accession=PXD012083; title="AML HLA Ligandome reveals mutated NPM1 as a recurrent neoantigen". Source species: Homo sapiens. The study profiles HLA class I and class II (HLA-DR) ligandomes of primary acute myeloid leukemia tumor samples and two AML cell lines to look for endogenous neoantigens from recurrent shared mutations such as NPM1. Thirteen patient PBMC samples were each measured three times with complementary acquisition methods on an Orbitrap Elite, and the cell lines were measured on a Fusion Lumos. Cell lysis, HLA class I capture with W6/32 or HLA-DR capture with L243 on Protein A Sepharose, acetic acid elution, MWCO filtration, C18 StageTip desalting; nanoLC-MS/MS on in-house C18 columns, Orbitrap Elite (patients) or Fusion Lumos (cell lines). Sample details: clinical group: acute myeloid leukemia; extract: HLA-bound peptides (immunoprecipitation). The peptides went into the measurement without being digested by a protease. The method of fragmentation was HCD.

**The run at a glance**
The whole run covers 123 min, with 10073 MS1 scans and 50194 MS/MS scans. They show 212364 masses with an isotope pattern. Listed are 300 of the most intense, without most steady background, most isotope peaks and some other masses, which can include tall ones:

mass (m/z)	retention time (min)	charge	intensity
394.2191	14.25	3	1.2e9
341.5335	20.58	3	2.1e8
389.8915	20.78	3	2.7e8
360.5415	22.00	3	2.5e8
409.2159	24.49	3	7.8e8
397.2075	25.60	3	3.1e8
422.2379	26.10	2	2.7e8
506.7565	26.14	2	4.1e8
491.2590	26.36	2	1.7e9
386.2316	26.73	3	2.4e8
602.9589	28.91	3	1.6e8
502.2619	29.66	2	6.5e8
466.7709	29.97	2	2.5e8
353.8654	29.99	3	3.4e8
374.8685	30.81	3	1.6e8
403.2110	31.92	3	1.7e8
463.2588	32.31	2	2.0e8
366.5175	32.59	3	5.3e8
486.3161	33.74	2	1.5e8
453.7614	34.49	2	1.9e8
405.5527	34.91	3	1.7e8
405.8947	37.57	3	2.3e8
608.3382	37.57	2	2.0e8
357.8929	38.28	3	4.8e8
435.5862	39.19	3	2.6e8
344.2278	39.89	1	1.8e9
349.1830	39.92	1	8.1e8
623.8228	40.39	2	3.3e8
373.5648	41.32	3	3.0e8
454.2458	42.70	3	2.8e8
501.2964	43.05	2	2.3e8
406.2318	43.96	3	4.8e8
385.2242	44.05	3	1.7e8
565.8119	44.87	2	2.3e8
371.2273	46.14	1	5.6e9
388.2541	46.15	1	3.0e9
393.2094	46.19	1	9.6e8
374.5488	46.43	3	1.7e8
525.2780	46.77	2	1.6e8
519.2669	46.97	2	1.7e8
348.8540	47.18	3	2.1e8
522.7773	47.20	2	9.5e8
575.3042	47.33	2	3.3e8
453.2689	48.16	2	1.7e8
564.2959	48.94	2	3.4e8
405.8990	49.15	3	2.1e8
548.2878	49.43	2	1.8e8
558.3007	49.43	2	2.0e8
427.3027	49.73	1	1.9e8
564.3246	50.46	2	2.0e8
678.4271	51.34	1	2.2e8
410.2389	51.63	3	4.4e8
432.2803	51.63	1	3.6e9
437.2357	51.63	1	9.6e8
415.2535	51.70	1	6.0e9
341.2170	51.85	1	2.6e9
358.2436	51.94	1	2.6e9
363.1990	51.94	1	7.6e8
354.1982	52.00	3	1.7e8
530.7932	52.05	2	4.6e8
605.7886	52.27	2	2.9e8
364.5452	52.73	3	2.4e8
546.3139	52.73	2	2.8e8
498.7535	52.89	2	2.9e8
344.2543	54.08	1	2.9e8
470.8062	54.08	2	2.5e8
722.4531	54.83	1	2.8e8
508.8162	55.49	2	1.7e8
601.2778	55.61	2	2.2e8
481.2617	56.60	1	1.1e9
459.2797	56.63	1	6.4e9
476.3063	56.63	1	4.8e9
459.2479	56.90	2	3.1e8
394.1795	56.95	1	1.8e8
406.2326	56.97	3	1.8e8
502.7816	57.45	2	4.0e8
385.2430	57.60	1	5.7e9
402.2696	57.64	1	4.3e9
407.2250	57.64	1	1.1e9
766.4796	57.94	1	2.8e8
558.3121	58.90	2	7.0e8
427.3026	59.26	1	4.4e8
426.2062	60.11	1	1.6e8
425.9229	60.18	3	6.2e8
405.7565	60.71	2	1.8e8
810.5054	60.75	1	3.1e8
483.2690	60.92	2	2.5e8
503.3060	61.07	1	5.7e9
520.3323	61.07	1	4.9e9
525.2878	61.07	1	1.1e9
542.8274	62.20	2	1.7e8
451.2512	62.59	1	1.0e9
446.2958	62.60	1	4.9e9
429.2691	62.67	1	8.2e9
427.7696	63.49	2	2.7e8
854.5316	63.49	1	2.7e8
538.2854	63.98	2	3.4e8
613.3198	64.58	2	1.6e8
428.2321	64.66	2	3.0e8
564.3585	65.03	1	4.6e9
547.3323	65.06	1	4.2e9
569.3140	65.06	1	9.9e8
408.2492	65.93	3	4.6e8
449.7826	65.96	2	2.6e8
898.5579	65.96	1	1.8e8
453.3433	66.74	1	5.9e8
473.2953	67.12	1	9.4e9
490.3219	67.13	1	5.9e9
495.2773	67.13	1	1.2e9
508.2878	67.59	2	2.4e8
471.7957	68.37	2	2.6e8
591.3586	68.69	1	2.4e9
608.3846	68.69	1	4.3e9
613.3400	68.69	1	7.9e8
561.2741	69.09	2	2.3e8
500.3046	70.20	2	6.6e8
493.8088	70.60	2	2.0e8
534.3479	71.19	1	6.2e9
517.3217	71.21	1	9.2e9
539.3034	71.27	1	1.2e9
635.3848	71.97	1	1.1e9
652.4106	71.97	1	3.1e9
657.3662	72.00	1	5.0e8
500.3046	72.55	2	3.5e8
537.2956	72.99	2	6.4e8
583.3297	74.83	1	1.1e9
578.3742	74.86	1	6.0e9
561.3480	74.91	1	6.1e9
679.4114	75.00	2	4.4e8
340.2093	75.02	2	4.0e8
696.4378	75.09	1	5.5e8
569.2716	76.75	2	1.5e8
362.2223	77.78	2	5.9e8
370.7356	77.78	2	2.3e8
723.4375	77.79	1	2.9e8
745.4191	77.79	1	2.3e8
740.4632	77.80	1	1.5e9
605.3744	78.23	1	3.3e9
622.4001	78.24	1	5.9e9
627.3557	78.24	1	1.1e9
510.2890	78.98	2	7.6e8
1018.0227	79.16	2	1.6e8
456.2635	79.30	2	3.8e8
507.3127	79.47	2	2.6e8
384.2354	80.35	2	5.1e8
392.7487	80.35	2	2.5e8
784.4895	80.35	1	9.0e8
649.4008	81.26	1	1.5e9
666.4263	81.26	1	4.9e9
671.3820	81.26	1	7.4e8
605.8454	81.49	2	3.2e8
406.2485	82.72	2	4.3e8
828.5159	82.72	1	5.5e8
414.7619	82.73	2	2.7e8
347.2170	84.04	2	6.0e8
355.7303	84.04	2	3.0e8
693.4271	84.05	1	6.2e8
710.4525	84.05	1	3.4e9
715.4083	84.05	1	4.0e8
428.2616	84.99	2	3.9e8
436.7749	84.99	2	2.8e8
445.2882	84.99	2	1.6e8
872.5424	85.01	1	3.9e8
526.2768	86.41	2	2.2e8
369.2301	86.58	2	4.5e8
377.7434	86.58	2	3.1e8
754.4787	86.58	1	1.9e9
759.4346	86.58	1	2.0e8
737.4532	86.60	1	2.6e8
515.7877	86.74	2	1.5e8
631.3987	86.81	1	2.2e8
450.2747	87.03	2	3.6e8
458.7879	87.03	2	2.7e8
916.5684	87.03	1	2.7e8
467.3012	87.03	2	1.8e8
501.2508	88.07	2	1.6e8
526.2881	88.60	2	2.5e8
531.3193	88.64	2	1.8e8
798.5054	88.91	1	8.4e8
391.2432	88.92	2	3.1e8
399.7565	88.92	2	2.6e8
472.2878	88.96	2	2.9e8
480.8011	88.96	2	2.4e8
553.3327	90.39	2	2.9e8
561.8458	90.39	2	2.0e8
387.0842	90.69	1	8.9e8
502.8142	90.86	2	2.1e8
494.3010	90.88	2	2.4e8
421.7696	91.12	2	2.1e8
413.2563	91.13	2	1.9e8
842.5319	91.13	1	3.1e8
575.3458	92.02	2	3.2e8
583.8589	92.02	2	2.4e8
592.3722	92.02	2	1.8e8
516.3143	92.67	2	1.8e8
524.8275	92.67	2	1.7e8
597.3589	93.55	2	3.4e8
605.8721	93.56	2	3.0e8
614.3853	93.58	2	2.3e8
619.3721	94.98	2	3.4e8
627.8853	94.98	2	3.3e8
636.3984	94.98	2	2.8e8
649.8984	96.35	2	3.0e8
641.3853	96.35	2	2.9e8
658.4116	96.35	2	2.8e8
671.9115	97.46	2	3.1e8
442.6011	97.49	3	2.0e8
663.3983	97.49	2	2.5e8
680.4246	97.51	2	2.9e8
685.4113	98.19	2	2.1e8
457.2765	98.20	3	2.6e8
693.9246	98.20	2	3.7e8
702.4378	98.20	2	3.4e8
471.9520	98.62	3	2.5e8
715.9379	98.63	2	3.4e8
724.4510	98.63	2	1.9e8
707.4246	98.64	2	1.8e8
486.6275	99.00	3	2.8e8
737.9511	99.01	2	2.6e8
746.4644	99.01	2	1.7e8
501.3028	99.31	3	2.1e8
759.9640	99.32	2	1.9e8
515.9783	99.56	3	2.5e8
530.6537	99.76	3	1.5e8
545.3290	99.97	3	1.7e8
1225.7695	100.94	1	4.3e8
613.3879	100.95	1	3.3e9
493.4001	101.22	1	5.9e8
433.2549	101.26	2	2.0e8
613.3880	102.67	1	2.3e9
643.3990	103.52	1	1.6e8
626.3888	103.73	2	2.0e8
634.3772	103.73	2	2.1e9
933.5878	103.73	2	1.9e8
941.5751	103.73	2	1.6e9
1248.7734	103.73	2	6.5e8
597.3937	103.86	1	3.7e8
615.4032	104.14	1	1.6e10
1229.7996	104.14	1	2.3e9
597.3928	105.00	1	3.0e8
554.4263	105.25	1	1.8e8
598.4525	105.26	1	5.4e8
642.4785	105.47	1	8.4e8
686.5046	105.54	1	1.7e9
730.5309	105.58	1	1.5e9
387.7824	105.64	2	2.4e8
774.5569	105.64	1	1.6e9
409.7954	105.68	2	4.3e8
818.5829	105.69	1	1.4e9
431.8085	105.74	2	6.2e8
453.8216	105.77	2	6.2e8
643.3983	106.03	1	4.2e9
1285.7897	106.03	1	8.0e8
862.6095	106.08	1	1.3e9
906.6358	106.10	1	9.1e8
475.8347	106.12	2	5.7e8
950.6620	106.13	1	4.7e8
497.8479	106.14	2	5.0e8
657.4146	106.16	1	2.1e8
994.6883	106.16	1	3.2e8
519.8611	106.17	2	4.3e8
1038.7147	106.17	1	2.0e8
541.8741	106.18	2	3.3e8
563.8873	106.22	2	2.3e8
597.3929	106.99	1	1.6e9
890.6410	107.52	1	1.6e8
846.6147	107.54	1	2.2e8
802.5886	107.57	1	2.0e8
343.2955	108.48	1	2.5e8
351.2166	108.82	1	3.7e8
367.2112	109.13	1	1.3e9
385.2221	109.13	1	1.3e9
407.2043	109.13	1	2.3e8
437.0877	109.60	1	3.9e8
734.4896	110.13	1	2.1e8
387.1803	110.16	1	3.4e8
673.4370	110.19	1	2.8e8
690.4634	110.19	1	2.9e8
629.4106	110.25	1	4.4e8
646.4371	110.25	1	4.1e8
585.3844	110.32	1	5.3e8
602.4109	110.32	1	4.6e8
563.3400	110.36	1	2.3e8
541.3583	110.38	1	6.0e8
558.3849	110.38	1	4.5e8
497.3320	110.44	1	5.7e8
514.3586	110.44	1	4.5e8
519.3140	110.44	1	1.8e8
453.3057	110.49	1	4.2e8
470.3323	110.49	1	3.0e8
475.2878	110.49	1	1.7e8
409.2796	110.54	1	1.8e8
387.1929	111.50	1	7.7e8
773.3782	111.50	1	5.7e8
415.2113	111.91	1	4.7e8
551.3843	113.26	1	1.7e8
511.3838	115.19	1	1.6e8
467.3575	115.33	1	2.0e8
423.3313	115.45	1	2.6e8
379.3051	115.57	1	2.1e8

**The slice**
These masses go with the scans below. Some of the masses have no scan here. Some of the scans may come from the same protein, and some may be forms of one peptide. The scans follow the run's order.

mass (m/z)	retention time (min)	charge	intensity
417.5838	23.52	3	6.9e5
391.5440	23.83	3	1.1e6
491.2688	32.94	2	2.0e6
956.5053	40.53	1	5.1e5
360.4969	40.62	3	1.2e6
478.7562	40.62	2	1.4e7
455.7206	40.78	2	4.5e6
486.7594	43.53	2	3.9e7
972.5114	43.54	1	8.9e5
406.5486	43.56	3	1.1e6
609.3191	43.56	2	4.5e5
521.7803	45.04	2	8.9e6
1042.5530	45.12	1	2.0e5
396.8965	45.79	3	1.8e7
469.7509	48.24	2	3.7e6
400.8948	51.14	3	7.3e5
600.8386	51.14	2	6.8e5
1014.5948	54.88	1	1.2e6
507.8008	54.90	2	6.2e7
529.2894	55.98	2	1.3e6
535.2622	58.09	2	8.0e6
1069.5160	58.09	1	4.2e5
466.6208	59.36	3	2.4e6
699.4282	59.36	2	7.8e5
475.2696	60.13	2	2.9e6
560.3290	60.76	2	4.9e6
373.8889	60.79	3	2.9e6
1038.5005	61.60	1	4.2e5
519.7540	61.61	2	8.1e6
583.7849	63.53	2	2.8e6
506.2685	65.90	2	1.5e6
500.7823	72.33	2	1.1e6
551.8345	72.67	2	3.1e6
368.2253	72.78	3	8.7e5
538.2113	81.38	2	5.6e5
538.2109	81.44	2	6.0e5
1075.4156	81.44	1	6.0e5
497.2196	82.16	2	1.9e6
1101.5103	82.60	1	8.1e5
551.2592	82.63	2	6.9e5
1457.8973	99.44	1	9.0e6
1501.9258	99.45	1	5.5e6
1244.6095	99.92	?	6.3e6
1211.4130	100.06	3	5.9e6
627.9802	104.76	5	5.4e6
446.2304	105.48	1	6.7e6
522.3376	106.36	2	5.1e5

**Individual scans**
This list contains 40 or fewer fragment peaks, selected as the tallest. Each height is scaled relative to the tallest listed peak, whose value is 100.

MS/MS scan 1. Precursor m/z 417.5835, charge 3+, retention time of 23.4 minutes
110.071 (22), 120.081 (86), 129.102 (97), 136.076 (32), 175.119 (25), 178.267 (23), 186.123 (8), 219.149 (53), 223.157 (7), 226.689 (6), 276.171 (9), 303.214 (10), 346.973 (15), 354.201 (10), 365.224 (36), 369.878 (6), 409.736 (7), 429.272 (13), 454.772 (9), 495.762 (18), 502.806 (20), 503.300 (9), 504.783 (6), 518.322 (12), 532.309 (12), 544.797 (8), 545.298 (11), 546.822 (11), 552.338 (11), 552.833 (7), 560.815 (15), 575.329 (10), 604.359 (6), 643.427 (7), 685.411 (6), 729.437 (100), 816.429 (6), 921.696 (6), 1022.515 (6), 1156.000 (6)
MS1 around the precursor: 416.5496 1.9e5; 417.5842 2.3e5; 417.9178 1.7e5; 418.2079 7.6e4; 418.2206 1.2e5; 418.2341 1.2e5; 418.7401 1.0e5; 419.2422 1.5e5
Annotation: y1 (175.119), y2 (303.214), y6 (729.437), y6++ (365.224), y7++ (429.272), y8++ (502.806), y9++ (552.338), a2 (219.149), int. FK (276.171), Imm-F (120.081)
Possible sequences:
* FVFKPNSKKR 99%

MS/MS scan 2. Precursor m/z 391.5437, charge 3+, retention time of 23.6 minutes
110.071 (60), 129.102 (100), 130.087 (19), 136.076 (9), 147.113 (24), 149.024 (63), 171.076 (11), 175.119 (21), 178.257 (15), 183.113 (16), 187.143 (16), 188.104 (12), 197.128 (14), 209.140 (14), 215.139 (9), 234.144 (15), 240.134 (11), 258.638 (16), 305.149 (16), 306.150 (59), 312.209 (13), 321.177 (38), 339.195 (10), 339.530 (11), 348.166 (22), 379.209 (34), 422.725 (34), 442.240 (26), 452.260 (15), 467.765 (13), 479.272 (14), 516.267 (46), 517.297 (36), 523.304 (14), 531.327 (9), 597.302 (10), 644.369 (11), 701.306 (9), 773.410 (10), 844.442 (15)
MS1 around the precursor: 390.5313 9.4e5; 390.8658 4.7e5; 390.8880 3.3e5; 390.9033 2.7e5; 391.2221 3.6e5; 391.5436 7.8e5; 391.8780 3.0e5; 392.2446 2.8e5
Annotation: y1 (175.119), y3 (379.209), y4 (516.267), y4++ (258.638), y5 (644.369), y6 (773.410), y7 (844.442), y7++ (422.725), y8++ (479.272), a2 (188.104), Imm-H (110.071)
Possible sequences:
* NTIAEKHGFR 99%

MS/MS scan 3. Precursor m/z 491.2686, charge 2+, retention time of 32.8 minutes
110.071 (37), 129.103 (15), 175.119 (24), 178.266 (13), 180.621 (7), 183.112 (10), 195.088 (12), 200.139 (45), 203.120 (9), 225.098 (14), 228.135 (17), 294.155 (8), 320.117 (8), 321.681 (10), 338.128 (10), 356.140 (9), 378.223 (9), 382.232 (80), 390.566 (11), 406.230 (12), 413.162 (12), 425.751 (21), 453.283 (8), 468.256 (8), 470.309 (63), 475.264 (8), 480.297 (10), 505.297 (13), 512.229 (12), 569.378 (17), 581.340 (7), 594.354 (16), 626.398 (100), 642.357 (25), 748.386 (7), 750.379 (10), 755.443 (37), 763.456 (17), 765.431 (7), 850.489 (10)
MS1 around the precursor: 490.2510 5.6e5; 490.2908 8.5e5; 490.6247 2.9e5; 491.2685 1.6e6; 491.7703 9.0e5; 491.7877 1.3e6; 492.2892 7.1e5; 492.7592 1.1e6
Annotation: y1 (175.119), y4 (470.309), y5 (569.378), y6 (626.398), y7 (763.456), y7++ (382.232), y8 (850.489), y8++ (425.751), b3 (356.140), b4 (413.162), b5 (512.229), y4-NH3 (453.283), b3-H2O (338.128), int. HG (195.088), int. SH (225.098), int. HGV (294.155), Imm-H (110.071)
Possible sequences:
* MSHGVPVVR 99%

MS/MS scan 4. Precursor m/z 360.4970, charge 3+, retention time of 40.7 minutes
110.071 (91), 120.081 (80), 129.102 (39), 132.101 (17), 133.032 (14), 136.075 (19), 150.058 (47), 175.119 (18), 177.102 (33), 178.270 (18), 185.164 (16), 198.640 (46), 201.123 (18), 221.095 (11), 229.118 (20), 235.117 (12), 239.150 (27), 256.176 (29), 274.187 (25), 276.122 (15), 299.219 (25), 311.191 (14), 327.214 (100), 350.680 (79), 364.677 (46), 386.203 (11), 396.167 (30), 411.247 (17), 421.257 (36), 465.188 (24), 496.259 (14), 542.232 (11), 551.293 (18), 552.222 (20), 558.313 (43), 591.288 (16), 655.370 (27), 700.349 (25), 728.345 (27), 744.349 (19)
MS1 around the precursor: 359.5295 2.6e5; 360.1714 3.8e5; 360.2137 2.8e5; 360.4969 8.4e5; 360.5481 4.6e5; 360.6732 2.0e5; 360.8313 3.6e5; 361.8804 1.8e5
Annotation: -
Possible sequences: no reliable match

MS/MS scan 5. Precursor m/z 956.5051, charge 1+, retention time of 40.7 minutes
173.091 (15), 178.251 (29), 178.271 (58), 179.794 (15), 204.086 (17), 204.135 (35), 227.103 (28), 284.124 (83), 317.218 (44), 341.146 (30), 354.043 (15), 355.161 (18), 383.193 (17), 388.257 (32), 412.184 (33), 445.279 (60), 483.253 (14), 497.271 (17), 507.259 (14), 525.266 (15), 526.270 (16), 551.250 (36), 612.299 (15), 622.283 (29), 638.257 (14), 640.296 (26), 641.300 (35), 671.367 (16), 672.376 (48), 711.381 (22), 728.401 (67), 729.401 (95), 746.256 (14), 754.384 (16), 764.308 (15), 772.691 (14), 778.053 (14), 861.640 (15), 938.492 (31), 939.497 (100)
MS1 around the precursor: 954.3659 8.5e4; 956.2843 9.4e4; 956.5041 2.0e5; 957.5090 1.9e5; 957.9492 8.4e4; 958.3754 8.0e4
Annotation: y2 (204.135), y3 (317.218), y4 (388.257), y5 (445.279), y8 (728.401), b4 (383.193), b7 (640.296), b6-H2O (551.250), b7-H2O (622.283), a7 (612.299), parent-H2O (938.492), int. PE (227.103), int. GPE (284.124), int. GPEG (341.146), int. PEGA (355.161), int. PEGALG (525.266)
Possible sequences:
* EVGPEGALGK 99%

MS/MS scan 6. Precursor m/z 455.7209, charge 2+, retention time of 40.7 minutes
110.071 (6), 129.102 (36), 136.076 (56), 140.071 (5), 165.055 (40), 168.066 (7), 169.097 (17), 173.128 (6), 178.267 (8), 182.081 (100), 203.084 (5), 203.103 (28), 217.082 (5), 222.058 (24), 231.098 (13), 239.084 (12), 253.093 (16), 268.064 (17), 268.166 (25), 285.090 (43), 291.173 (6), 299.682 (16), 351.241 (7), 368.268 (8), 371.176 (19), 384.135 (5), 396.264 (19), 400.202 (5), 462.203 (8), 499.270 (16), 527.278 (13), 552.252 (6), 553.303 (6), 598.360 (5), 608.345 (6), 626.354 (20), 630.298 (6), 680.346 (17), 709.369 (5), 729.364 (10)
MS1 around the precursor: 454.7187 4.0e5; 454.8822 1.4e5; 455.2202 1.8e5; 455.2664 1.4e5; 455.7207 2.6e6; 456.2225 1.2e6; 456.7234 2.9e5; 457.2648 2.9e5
Annotation: y1 (182.081), y2 (285.090), y5 (552.252), y6 (680.346), b2 (231.098), b5 (527.278), b6 (626.354), b7 (729.364), b6-H2O (608.345), a2 (203.103), a6 (598.360), int. PA (169.097), int. VC (203.084), int. PAV (268.166), int. PAVC (371.176), int. KPAV (396.264), Imm-Y (136.076)
Possible sequences:
* TEKPAVCY 99%

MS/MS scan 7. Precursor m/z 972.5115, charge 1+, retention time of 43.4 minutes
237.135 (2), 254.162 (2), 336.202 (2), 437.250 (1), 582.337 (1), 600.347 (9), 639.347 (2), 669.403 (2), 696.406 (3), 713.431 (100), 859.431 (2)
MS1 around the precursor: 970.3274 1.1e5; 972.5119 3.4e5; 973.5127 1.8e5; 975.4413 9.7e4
Annotation: y6 (713.431), y6-NH3 (696.406), int. PR (254.162), int. PRVTQ (582.337)
Possible sequences:
* GSDPRVTQL 60%

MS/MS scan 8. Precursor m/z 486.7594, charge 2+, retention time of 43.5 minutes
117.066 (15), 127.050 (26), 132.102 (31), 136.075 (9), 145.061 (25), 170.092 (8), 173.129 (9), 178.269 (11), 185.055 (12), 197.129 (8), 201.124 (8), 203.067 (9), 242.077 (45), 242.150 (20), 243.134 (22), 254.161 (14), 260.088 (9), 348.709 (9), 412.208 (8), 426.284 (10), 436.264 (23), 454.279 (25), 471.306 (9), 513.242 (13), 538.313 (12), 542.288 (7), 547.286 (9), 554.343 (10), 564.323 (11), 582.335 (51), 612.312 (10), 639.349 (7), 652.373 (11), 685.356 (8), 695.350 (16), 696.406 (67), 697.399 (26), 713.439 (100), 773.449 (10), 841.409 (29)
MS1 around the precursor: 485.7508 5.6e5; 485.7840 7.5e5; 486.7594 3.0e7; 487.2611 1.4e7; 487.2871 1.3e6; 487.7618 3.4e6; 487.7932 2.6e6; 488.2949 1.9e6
Annotation: y1 (132.102), y6 (713.439), b2 (145.061), b3 (260.088), b5 (513.242), b6 (612.312), b8 (841.409), y2-H2O (242.150), y2-NH3 (243.134), y6-NH3 (696.406), y6-NH3++ (348.709), b2-H2O (127.050), b3-H2O (242.077), b7-H2O (695.350), b8-H2O++ (412.208), a2 (117.066), int. VT-CO (173.129), int. SD-H2O (185.055), int. VT (201.124), int. SD (203.067), int. PR (254.161), int. PRVT (454.279), int. PRVTQ (582.335)
Possible sequences:
* GSDPRVTQL 99%

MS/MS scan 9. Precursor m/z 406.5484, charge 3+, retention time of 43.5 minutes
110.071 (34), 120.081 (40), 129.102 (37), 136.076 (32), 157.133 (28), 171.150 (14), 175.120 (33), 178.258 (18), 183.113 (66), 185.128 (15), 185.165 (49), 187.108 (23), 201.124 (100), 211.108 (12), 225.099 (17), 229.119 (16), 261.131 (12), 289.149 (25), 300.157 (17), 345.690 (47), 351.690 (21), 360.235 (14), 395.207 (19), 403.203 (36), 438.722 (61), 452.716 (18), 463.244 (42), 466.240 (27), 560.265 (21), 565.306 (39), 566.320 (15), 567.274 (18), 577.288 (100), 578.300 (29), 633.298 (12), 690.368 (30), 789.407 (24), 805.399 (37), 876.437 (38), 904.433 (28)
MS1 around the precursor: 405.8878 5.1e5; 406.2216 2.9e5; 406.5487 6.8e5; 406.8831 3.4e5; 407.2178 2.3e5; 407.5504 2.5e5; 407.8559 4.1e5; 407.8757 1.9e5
Annotation: y1 (175.120), y3 (360.235), y4 (463.244), y5 (577.288), y5++ (289.149), y6 (690.368), y6++ (345.690), y7 (805.399), y7++ (403.203), y8 (876.437), y8++ (438.722), b2 (229.119), y5-NH3 (560.265), b2-H2O (211.108), a2 (201.124), int. IA-CO (157.133), int. IA (185.128), int. IAD (300.157)
Possible sequences:
* EVIADINCKGR 99%

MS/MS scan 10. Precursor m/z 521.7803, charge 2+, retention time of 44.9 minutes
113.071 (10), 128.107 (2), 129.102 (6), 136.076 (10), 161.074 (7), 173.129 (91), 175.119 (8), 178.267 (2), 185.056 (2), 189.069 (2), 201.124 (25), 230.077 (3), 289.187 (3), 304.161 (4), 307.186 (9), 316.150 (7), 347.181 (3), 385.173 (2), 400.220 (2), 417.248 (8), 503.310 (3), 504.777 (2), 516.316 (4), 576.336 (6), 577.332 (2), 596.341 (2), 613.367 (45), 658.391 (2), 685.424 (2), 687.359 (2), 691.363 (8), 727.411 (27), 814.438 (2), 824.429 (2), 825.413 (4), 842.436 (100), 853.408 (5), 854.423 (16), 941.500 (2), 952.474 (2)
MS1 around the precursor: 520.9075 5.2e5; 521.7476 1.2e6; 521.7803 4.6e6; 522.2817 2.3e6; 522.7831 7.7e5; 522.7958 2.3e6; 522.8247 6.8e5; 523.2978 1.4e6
Annotation: y1 (175.119), y2 (304.161), y3 (417.248), y4 (516.316), y5 (613.367), y5++ (307.186), y6 (727.411), y7 (842.436), y8 (941.500), b2 (201.124), b3 (316.150), y3-NH3 (400.220), y5-NH3 (596.341), y7-H2O (824.429), y7-NH3 (825.413), a2 (173.129), int. DN (230.077)
Possible sequences:
* TVDNPVLER 99%

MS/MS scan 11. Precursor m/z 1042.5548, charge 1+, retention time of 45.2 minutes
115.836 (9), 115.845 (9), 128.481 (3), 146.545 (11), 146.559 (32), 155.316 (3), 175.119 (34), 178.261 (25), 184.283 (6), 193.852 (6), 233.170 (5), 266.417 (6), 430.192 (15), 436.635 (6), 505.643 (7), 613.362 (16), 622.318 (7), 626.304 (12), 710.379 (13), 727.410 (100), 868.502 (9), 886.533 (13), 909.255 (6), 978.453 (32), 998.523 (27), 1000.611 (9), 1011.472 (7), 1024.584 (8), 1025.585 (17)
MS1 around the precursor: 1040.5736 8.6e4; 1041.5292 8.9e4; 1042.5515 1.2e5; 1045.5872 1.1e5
The same neutral mass as scan 10, at another charge and at about the same time. Recurring here: that scan's y1, y5 and y6.
Annotation: y1 (175.119), y5 (613.362), y6 (727.410), b4 (430.192), b6 (626.304), y6-NH3 (710.379)
Possible sequences:
* TVDNPVLER 98%

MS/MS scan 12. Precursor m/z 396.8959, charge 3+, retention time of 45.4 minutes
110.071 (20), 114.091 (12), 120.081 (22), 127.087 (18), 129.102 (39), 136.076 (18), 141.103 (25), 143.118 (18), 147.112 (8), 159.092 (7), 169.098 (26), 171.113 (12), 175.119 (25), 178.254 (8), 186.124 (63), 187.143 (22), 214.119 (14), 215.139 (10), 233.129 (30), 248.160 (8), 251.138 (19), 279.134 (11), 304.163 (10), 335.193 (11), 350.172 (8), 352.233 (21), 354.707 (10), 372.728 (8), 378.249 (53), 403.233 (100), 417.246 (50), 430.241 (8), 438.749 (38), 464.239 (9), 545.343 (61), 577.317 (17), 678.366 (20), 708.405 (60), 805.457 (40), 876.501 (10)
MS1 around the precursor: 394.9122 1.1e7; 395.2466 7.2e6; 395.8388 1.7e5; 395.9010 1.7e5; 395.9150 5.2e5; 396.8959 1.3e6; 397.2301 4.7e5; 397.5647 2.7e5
Annotation: y1 (175.119), y2 (304.163), y3 (417.246), y4 (545.343), y5 (708.405), y5++ (354.707), y6 (805.457), y6++ (403.233), y7 (876.501), y7++ (438.749), b2 (214.119), y7-NH3++ (430.241), a2 (186.124), int. AP-CO (141.103), int. VA-CO (143.118), int. AP (169.098), int. VA (171.113), Imm-Y (136.076)
Possible sequences:
* NVVAPYKIER 99%

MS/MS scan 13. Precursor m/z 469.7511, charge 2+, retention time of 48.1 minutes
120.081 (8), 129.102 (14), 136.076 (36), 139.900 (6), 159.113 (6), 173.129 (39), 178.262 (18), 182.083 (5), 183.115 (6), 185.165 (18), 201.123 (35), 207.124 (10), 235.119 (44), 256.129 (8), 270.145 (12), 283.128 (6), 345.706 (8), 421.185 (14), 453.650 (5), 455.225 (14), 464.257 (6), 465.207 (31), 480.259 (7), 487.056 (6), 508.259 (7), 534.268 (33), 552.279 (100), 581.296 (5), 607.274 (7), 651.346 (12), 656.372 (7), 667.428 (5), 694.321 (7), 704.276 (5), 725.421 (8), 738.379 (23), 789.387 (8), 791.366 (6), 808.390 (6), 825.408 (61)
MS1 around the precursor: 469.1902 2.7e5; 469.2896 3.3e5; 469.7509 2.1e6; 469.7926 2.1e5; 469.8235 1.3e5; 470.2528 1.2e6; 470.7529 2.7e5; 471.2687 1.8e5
Annotation: y4 (455.225), y5 (552.279), y6 (651.346), y7 (738.379), y8 (825.408), b2 (201.123), y5-H2O (534.268), b2-H2O (183.115), b3-H2O (270.145), b8-H2O (789.387), a2 (173.129), int. PH-CO (207.124), int. PH (235.119), int. PHGE (421.185)
Possible sequences:
* ISSVPHGEL 98%

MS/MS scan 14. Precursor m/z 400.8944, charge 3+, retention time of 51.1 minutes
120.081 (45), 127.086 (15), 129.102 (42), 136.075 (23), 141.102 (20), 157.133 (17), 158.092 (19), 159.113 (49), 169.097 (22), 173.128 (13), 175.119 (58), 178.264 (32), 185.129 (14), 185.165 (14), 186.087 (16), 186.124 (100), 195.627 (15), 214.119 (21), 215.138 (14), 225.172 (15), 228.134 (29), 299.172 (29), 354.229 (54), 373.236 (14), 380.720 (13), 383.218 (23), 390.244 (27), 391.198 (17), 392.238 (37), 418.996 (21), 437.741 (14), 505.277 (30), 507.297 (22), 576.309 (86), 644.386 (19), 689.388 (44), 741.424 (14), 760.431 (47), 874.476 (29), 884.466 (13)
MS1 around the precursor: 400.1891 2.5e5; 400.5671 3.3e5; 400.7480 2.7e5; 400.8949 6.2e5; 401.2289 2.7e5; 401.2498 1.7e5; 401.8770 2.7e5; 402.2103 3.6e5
Annotation: y1 (175.119), y3 (390.244), y3++ (195.627), y4 (505.277), y5 (576.309), y6 (689.388), y7 (760.431), y7++ (380.720), y8 (874.476), y8++ (437.741), b2 (214.119), y1-NH3 (158.092), a2 (186.124), int. AL-CO (157.133), int. AL (185.129), int. NA (186.087), int. IN (228.134), int. INA (299.172)
Possible sequences:
* NVINALADSKR 99%

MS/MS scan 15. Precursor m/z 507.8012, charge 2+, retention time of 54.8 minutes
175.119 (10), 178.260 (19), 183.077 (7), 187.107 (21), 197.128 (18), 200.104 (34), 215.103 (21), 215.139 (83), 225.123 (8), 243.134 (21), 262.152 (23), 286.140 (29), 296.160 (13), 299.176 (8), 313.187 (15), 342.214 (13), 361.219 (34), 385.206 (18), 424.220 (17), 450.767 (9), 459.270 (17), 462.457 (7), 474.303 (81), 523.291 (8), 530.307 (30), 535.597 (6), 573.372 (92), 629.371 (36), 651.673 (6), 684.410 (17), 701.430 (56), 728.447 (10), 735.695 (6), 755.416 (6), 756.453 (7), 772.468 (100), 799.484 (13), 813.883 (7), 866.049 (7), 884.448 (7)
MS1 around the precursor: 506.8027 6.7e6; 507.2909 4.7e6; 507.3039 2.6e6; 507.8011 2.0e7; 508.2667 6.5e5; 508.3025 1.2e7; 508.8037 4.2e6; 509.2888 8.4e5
Annotation: y1 (175.119), y2 (262.152), y3 (361.219), y4 (474.303), y5 (573.372), y6 (701.430), y7 (772.468), b2 (243.134), y6-NH3 (684.410), y6-H2O++ (342.214), b2-H2O (225.123), b3-H2O (296.160), b4-H2O (424.220), b5-H2O (523.291), a2 (215.139), int. VS (187.107), int. AQ (200.104), int. LAQ (313.187)
Possible sequences:
* ELAQVIVSR 99%

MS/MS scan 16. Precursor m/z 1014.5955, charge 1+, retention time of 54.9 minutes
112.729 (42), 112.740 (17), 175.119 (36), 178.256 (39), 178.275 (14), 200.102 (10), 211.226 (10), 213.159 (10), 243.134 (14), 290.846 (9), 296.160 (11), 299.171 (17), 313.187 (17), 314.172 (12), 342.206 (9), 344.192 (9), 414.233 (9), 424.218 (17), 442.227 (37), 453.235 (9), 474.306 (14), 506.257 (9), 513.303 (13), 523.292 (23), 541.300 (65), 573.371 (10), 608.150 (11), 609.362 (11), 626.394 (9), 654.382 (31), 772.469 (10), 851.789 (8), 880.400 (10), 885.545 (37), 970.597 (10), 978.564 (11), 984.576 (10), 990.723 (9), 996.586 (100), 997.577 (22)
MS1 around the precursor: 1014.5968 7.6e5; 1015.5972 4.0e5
Same neutral mass as scan 15, at another charge and at about the same time. Recurring here: scan 15's b2, y1, y4, y5 and y7.
Annotation: y1 (175.119), y4 (474.306), y5 (573.371), y7 (772.469), y8 (885.545), b2 (243.134), b3 (314.172), b4 (442.227), b5 (541.300), b6 (654.382), b4-H2O (424.218), b5-H2O (523.292), a4 (414.233), a5 (513.303), parent-H2O (996.586), parent-NH3 (997.577), int. AQ (200.102), int. VI (213.159), int. AQV (299.171), int. LAQ (313.187)
Possible sequences:
* ELAQVIVSR 99%

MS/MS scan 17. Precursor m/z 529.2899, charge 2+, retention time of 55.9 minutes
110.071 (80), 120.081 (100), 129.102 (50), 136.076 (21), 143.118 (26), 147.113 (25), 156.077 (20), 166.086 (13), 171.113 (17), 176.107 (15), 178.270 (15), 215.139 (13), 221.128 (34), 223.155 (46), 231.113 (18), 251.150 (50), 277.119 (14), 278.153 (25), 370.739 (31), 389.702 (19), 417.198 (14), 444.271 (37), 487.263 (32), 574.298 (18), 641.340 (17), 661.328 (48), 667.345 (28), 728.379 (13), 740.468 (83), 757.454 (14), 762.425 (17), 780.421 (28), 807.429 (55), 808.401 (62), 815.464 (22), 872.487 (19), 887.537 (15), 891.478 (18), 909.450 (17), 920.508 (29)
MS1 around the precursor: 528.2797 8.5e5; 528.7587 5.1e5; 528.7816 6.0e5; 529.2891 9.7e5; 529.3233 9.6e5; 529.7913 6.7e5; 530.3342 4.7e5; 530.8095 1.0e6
Annotation: y1 (147.113), y2 (278.153), y7 (807.429), y8 (920.508), b2 (251.150), b6 (667.345), b7 (780.421), y1-H2O (129.102), b7-H2O (762.425), a2 (223.155), int. LSTD (417.198), Imm-H (110.071)
Possible sequences:
* HLSTDLLMK 99%

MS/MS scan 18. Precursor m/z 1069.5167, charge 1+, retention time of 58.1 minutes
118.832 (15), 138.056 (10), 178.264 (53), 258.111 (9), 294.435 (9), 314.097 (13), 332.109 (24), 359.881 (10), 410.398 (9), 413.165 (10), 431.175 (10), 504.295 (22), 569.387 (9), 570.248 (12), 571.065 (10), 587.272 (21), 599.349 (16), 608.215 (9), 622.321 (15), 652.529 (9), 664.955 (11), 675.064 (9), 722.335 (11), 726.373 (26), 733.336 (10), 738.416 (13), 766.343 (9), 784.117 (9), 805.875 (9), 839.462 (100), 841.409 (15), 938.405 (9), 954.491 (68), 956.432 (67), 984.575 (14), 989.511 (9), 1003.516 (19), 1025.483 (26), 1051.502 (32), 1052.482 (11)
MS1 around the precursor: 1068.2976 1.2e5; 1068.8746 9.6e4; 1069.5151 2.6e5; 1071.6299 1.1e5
Annotation: y6 (738.416), y7 (839.462), y8 (954.491), b3 (332.109), b4 (431.175), b5 (587.272), y5-NH3 (622.321), b4-H2O (413.165), b5-NH3 (570.248), parent-H2O (1051.502), parent-NH3 (1052.482)
Possible sequences:
* DDTVRYTSL 99%

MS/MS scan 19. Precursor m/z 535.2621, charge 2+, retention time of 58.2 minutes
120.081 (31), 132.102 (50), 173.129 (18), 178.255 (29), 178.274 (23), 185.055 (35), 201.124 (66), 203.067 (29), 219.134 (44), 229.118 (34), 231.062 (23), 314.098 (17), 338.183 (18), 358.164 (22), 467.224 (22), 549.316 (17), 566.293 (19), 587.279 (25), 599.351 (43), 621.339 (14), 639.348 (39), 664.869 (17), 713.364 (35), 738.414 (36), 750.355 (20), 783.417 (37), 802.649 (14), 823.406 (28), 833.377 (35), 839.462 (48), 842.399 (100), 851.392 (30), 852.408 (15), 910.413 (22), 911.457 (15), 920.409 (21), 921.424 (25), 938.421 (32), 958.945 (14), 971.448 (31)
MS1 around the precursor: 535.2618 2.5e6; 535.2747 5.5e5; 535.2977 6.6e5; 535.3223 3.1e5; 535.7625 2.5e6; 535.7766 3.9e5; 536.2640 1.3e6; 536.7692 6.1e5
The same neutral mass as scan 18, at another charge and at about the same time. Shared peaks include scan 18's b5, y6 and y7.
Annotation: y1 (132.102), y2 (219.134), y5 (639.348), y6 (738.414), y7 (839.462), b2 (231.062), b5 (587.279), b7 (851.392), b8 (938.421), y2-H2O (201.124), y5-H2O (621.339), b3-H2O (314.098), b7-H2O (833.377), b8-H2O (920.409), a2 (203.067)
Possible sequences:
* DDTVRYTSL 99%

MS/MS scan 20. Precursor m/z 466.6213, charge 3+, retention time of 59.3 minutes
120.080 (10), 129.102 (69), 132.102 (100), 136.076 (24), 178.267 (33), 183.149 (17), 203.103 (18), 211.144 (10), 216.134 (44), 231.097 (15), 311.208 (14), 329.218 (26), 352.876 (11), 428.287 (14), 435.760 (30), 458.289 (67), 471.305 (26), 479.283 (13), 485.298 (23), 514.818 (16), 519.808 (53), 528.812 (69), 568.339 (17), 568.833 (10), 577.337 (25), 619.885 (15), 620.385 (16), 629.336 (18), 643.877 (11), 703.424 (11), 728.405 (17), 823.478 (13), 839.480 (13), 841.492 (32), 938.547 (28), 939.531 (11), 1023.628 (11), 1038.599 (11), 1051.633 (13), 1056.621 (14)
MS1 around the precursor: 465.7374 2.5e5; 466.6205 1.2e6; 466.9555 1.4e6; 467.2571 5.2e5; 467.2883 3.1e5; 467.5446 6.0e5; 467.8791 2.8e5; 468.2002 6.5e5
Annotation: y1 (132.102), b2 (216.134), b3 (329.218), b4 (428.287), b8++ (435.760), b9++ (485.298), b10 (1056.621), b10++ (528.812), b11++ (577.337), y10-H2O (1051.633), b3-H2O (311.208), b6-H2O (568.339), b10-H2O (1038.599), b10-H2O++ (519.808), int. PL-CO (183.149), int. PL (211.144)
Possible sequences:
* SKLVASRQVSPLL 99%

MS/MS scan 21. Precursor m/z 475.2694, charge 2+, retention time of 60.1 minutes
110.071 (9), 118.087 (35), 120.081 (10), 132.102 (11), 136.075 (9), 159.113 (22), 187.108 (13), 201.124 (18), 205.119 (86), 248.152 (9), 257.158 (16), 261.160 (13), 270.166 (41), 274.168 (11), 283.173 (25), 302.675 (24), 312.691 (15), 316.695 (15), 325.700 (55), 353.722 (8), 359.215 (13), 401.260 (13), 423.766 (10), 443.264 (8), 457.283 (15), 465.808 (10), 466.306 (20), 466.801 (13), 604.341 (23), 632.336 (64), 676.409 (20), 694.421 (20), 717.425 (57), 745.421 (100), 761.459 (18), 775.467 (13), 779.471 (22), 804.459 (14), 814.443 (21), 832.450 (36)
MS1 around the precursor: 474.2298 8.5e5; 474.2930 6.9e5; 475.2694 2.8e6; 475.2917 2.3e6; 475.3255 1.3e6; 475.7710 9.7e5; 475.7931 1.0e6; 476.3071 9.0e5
Annotation: y1 (118.087), y2 (205.119), y7 (775.467), b6 (632.336), b7 (745.421), b8 (832.450), y2-H2O (187.108), b8-H2O (814.443), a6 (604.341), a7 (717.425), a8 (804.459)
Possible sequences:
* SSTRSLLSV 85%

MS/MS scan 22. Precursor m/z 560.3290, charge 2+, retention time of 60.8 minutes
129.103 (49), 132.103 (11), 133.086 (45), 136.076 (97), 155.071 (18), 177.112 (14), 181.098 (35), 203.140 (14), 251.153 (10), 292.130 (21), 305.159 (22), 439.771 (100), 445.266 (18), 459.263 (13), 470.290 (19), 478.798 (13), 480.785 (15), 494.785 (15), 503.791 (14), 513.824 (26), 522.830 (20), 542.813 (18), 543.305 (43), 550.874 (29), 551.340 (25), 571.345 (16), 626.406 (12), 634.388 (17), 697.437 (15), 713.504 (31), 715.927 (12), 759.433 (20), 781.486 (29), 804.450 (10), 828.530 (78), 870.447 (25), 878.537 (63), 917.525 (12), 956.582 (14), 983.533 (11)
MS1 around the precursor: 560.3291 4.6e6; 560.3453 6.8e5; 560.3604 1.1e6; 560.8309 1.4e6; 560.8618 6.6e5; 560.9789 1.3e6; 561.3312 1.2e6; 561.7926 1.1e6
Annotation: y1 (132.103), y2 (203.140), y6 (713.504), y7 (828.530), y8 (956.582), y8++ (478.798), b2 (292.130), b6 (804.450), b7 (917.525), b7++ (459.263), b8++ (494.785), y8-NH3++ (470.290), Imm-Y (136.076)
Possible sequences:
* YQDKRLLAL 99%

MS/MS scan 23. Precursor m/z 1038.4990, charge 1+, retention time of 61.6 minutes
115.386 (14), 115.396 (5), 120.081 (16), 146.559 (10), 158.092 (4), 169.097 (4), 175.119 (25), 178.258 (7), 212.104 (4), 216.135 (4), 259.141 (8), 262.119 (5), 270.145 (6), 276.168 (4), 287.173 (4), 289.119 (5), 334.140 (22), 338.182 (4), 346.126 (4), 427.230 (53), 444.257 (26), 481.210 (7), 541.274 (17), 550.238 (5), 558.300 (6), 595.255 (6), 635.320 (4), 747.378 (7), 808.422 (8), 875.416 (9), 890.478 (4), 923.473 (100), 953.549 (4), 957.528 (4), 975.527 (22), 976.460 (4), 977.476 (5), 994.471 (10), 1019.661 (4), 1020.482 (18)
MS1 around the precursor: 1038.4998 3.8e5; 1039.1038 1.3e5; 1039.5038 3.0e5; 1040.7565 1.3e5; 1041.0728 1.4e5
Annotation: y1 (175.119), y2 (276.168), y4 (444.257), y5 (558.300), y8 (923.473), b3 (334.140), b4 (481.210), b5 (595.255), y4-NH3 (427.230), y5-NH3 (541.274), parent-H2O (1020.482), int. PA (169.097), int. NP (212.104), int. FN (262.119), int. PAT (270.145), Imm-F (120.081)
Possible sequences:
* DAFFNPATR 99%

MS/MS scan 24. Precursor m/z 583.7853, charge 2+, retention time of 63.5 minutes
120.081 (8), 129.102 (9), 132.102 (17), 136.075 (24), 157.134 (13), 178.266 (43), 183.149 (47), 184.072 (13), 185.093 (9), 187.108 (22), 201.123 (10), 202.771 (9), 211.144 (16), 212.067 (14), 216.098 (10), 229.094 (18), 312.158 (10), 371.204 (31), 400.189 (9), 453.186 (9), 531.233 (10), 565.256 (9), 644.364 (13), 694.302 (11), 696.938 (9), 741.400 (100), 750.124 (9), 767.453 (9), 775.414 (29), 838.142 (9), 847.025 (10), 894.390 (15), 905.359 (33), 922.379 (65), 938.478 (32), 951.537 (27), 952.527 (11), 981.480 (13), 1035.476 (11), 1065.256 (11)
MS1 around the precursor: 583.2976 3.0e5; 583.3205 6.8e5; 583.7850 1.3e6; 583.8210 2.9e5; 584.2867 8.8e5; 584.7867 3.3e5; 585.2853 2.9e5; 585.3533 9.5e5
Annotation: y1 (132.102), y5 (644.364), y6 (775.414), y7 (938.478), b2 (229.094), b7 (922.379), b8 (1035.476), b2-NH3 (212.067), b7-NH3 (905.359), b7-NH3++ (453.186), a7 (894.390), int. MRNE (531.233), int. NYMR (565.256), Imm-Y (136.075)
Possible sequences:
* NNYMRNEIL 99%

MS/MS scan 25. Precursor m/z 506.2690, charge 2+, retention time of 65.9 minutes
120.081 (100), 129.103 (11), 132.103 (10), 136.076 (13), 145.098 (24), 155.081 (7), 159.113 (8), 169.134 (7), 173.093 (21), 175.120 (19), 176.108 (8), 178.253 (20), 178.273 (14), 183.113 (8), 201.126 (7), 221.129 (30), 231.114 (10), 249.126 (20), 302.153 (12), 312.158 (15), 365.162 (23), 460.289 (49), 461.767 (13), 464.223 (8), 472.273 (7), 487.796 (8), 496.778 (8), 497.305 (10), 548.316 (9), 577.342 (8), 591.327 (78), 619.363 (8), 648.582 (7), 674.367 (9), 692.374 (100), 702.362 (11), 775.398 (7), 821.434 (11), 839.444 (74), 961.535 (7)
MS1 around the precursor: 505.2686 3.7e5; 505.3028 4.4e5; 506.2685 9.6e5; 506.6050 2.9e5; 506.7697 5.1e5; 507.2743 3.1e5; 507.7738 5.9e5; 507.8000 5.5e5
Annotation: y1 (175.120), y4 (460.289), y5 (591.327), y6 (692.374), y7 (839.444), b2 (173.093), y6-H2O (674.367), y7-H2O (821.434), b2-H2O (155.081), b3-H2O (302.153), a2 (145.098), Imm-F (120.081)
Possible sequences:
* ATFTMTLAR 99%

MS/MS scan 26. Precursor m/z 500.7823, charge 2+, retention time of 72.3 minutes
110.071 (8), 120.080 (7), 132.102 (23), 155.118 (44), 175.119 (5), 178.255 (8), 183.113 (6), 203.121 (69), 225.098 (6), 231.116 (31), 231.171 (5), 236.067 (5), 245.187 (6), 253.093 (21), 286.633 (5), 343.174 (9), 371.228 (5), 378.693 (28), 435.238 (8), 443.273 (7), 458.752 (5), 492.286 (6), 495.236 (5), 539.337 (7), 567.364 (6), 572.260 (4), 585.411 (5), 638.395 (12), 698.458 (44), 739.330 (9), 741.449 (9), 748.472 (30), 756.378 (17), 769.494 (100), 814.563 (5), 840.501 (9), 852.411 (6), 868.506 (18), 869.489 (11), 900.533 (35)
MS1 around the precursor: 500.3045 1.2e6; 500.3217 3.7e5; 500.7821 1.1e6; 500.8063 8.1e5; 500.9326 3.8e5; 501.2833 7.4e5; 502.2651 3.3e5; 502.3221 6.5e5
Annotation: y1 (132.102), y2 (245.187), y5 (585.411), y6 (748.472), y7++ (443.273), b2 (253.093), b4 (572.260), b4++ (286.633), b5++ (343.174), b6 (756.378), b6++ (378.693), b7++ (435.238), y7-NH3 (868.506), a2 (225.098), Imm-H (110.071)
Possible sequences:
* DHYRIALL 99%

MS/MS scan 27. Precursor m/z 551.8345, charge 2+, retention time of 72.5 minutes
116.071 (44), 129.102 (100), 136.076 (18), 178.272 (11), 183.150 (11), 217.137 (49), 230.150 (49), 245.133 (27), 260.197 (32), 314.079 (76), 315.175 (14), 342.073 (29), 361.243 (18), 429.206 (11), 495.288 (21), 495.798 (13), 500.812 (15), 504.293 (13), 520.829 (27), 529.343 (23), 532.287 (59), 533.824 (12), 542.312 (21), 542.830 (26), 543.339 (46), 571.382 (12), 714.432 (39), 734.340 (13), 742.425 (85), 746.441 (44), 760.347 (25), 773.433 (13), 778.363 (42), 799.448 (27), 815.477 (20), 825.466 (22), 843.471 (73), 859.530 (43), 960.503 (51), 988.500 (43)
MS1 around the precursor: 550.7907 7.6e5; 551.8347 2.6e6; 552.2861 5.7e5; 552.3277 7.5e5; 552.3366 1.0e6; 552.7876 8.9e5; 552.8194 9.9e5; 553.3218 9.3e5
Annotation: y2 (260.197), y3 (361.243), y5 (571.382), b4 (532.287), b5++ (315.175), b6 (742.425), b7 (843.471), b7-H2O (825.466), a4 (504.293), a6 (714.432), a7 (815.477), parent-H2O++ (542.830)
Possible sequences:
* DRFIPITKL 98%

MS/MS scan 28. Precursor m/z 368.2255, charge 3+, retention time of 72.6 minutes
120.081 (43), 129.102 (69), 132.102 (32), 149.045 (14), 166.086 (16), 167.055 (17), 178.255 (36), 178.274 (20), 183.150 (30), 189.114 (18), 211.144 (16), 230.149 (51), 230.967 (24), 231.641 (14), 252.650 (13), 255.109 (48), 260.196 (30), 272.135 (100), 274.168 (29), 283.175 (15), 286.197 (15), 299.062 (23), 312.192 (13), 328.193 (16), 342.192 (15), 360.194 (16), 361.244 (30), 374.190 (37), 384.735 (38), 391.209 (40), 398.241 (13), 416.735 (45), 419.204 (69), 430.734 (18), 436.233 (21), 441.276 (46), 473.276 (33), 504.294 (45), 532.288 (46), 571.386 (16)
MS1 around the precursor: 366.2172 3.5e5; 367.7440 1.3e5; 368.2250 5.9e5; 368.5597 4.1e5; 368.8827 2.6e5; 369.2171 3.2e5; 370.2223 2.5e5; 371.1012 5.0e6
Same neutral mass as scan 27, at another charge and at about the same time. Shared peaks include scan 27's b4, y2, y3 and y5.
Annotation: y1 (132.102), y2 (260.196), y3 (361.244), y5 (571.386), y5++ (286.197), b2 (272.135), b3 (419.204), b4 (532.288), b2-NH3 (255.109), a3 (391.209), a4 (504.294), int. PIT (312.192), Imm-F (120.081)
Possible sequences:
* DRFIPITKL 99%

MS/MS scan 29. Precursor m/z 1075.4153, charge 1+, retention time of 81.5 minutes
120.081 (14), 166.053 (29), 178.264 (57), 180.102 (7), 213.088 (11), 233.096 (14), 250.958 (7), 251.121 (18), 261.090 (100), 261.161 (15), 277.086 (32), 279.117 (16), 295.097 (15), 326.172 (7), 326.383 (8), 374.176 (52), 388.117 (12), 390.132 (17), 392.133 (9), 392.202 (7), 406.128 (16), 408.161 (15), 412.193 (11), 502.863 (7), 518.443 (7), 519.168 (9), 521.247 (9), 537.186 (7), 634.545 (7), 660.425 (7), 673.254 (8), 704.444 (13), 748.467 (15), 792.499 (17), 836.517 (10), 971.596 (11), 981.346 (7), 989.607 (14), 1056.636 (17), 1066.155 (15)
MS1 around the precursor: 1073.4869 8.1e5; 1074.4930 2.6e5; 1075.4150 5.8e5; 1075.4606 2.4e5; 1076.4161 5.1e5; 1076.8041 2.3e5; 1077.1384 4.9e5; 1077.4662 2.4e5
Annotation: y1 (166.053), y2 (295.097), b2 (261.090), b3 (374.176), b4 (521.247), y2-H2O (277.086), y3-H2O (406.128), a2 (233.096), int. MEE (390.132), int. IFM (392.202), int. FME (408.161), Imm-F (120.081)
Possible sequences:
* MEIFMEEM[+15.9949] 99%

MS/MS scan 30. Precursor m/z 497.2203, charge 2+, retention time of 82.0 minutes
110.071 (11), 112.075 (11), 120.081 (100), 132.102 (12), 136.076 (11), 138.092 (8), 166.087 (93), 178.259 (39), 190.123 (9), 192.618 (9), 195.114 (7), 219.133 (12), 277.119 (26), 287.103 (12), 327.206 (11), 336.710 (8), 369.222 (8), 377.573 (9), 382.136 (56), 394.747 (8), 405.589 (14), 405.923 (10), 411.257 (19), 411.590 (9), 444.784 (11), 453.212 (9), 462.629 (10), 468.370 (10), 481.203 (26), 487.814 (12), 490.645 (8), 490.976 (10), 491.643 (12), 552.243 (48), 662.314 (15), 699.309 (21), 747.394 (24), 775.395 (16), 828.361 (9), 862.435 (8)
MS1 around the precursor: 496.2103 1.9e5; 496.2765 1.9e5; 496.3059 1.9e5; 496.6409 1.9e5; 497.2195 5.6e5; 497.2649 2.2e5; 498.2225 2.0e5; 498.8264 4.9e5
Annotation: y1 (166.087), b3 (382.136), b4 (481.203), b5 (552.243), b6 (699.309), b7 (828.361), y2-H2O (277.119), a4 (453.212), Imm-H (110.071), Imm-F (120.081)
Possible sequences:
* DEHVAFEF 98%

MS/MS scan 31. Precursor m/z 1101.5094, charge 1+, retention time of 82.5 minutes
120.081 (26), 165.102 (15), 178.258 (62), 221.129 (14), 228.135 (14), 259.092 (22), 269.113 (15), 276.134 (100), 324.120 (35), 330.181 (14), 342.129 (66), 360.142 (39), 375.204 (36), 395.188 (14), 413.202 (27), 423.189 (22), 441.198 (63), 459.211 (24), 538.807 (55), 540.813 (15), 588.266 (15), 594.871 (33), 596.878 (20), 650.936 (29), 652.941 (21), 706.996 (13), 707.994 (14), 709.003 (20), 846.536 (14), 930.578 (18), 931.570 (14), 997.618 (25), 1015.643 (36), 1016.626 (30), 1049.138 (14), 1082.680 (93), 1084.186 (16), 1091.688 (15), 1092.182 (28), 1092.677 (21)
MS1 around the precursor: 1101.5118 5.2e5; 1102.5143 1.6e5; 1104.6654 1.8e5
Annotation: y2 (269.113), b2 (259.092), b3 (360.142), b4 (459.211), b4-H2O (441.198), b5-H2O (588.266), Imm-F (120.081)
Possible sequences:
* EETVFQVSY 99%

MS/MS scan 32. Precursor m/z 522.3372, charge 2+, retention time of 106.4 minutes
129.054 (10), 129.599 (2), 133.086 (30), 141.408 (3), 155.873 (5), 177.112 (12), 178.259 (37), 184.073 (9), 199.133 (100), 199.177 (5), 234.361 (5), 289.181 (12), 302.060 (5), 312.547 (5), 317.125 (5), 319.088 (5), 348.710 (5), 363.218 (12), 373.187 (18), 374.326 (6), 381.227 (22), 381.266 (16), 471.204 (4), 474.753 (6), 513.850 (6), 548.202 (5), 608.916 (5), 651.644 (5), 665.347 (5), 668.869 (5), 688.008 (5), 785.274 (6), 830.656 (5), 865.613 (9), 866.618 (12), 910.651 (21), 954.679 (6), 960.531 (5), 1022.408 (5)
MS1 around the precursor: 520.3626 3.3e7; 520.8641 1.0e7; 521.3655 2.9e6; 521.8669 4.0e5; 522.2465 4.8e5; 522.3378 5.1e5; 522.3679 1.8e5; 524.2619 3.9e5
Annotation: -
Possible sequences: no confident match

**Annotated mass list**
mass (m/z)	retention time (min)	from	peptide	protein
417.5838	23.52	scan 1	FVFKPNSKKR	ORC3
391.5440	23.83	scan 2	NTIAEKHGFR	PIK3AP1
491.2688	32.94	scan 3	MSHGVPVVR	KDM5D (or a close relative)
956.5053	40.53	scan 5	EVGPEGALGK	RILPL2
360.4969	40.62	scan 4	unlabelled	-
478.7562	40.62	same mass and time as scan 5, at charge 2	EVGPEGALGK	RILPL2
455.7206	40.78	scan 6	TEKPAVCY	GLYR1
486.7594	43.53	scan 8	GSDPRVTQL	RILPL2
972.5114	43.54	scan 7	GSDPRVTQL (uncertain)	RILPL2, if the peptide is right
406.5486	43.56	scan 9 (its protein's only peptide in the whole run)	EVIADINCKGR	OSBPL1A (rests on one peptide)
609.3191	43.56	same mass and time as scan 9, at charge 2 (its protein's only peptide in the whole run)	EVIADINCKGR	OSBPL1A (rests on one peptide)
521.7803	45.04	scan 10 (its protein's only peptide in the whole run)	TVDNPVLER	RASGRP2 (rests on one peptide)
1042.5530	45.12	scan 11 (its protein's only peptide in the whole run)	TVDNPVLER	RASGRP2 (rests on one peptide)
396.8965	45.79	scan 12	NVVAPYKIER	NSMAF
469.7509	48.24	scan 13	ISSVPHGEL	SPG11
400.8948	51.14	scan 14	NVINALADSKR	KIF18A
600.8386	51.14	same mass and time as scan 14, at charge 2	NVINALADSKR	KIF18A
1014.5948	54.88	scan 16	ELAQVIVSR	GLYR1
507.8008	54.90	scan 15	ELAQVIVSR	GLYR1
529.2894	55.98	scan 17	HLSTDLLMK	PIK3AP1
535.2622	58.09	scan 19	DDTVRYTSL	WDR1
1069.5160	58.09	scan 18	DDTVRYTSL	WDR1
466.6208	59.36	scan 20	SKLVASRQVSPLL	MARF1
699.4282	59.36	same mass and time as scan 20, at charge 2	SKLVASRQVSPLL	MARF1
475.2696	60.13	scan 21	SSTRSLLSV	PIK3AP1
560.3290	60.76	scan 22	YQDKRLLAL	DCAF5
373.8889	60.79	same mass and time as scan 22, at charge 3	YQDKRLLAL	DCAF5
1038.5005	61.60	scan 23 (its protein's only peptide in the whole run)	DAFFNPATR	ANO6 (rests on one peptide)
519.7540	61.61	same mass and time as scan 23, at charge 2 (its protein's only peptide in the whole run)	DAFFNPATR	ANO6 (rests on one peptide)
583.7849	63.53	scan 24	NNYMRNEIL	SPG11
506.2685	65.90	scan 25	ATFTMTLAR	ERCC2
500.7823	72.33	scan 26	DHYRIALL	SFI1
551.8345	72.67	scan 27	DRFIPITKL	YIF1B
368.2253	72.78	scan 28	DRFIPITKL	YIF1B
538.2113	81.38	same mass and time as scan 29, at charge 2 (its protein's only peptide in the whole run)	MEIFMEEM[+15.9949]	BEX3 (rests on one peptide)
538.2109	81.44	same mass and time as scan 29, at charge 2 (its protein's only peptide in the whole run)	MEIFMEEM[+15.9949]	BEX3 (rests on one peptide)
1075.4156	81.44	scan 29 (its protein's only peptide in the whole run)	MEIFMEEM[+15.9949]	BEX3 (rests on one peptide)
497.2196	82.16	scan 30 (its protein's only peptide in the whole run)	DEHVAFEF	B3GALT6 (rests on one peptide)
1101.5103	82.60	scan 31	EETVFQVSY	MARF1
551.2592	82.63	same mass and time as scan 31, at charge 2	EETVFQVSY	MARF1
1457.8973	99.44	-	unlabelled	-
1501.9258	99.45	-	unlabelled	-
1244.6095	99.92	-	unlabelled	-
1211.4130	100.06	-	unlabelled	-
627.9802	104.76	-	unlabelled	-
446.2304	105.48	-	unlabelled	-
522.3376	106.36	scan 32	unlabelled	-

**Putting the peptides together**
- Scans 2, 17 and 21: 3 peptides of Phosphoinositide 3-kinase adapter protein 1 (PIK3AP1, Q6ZUJ8). These scans cover residues 376-385, 424-432 and 730-738 of its 805 residues.
- Scans 5 and 8: 2 peptides of RILP-like protein 2 (RILPL2, Q969X0). These scans cover residues 22-31 and 56-64 of its 211 residues. Scan 7 may belong here too.
- Scans 6, 15 and 16: 2 peptides of Cytokine-like nuclear factor N-PAC (GLYR1, Q49A26). These scans cover residues 225-232 and 370-378 of its 553 residues.
- Scans 13 and 24: 2 peptides of Spatacsin (SPG11, Q96JI7). These scans cover residues 932-940 and 2104-2112 of its 2443 residues.
- Scans 20 and 31: 2 peptides of Meiosis regulator and mRNA stability factor 1 (MARF1, Q9Y4F3). These scans cover residues 724-732 and 737-749 of its 1742 residues.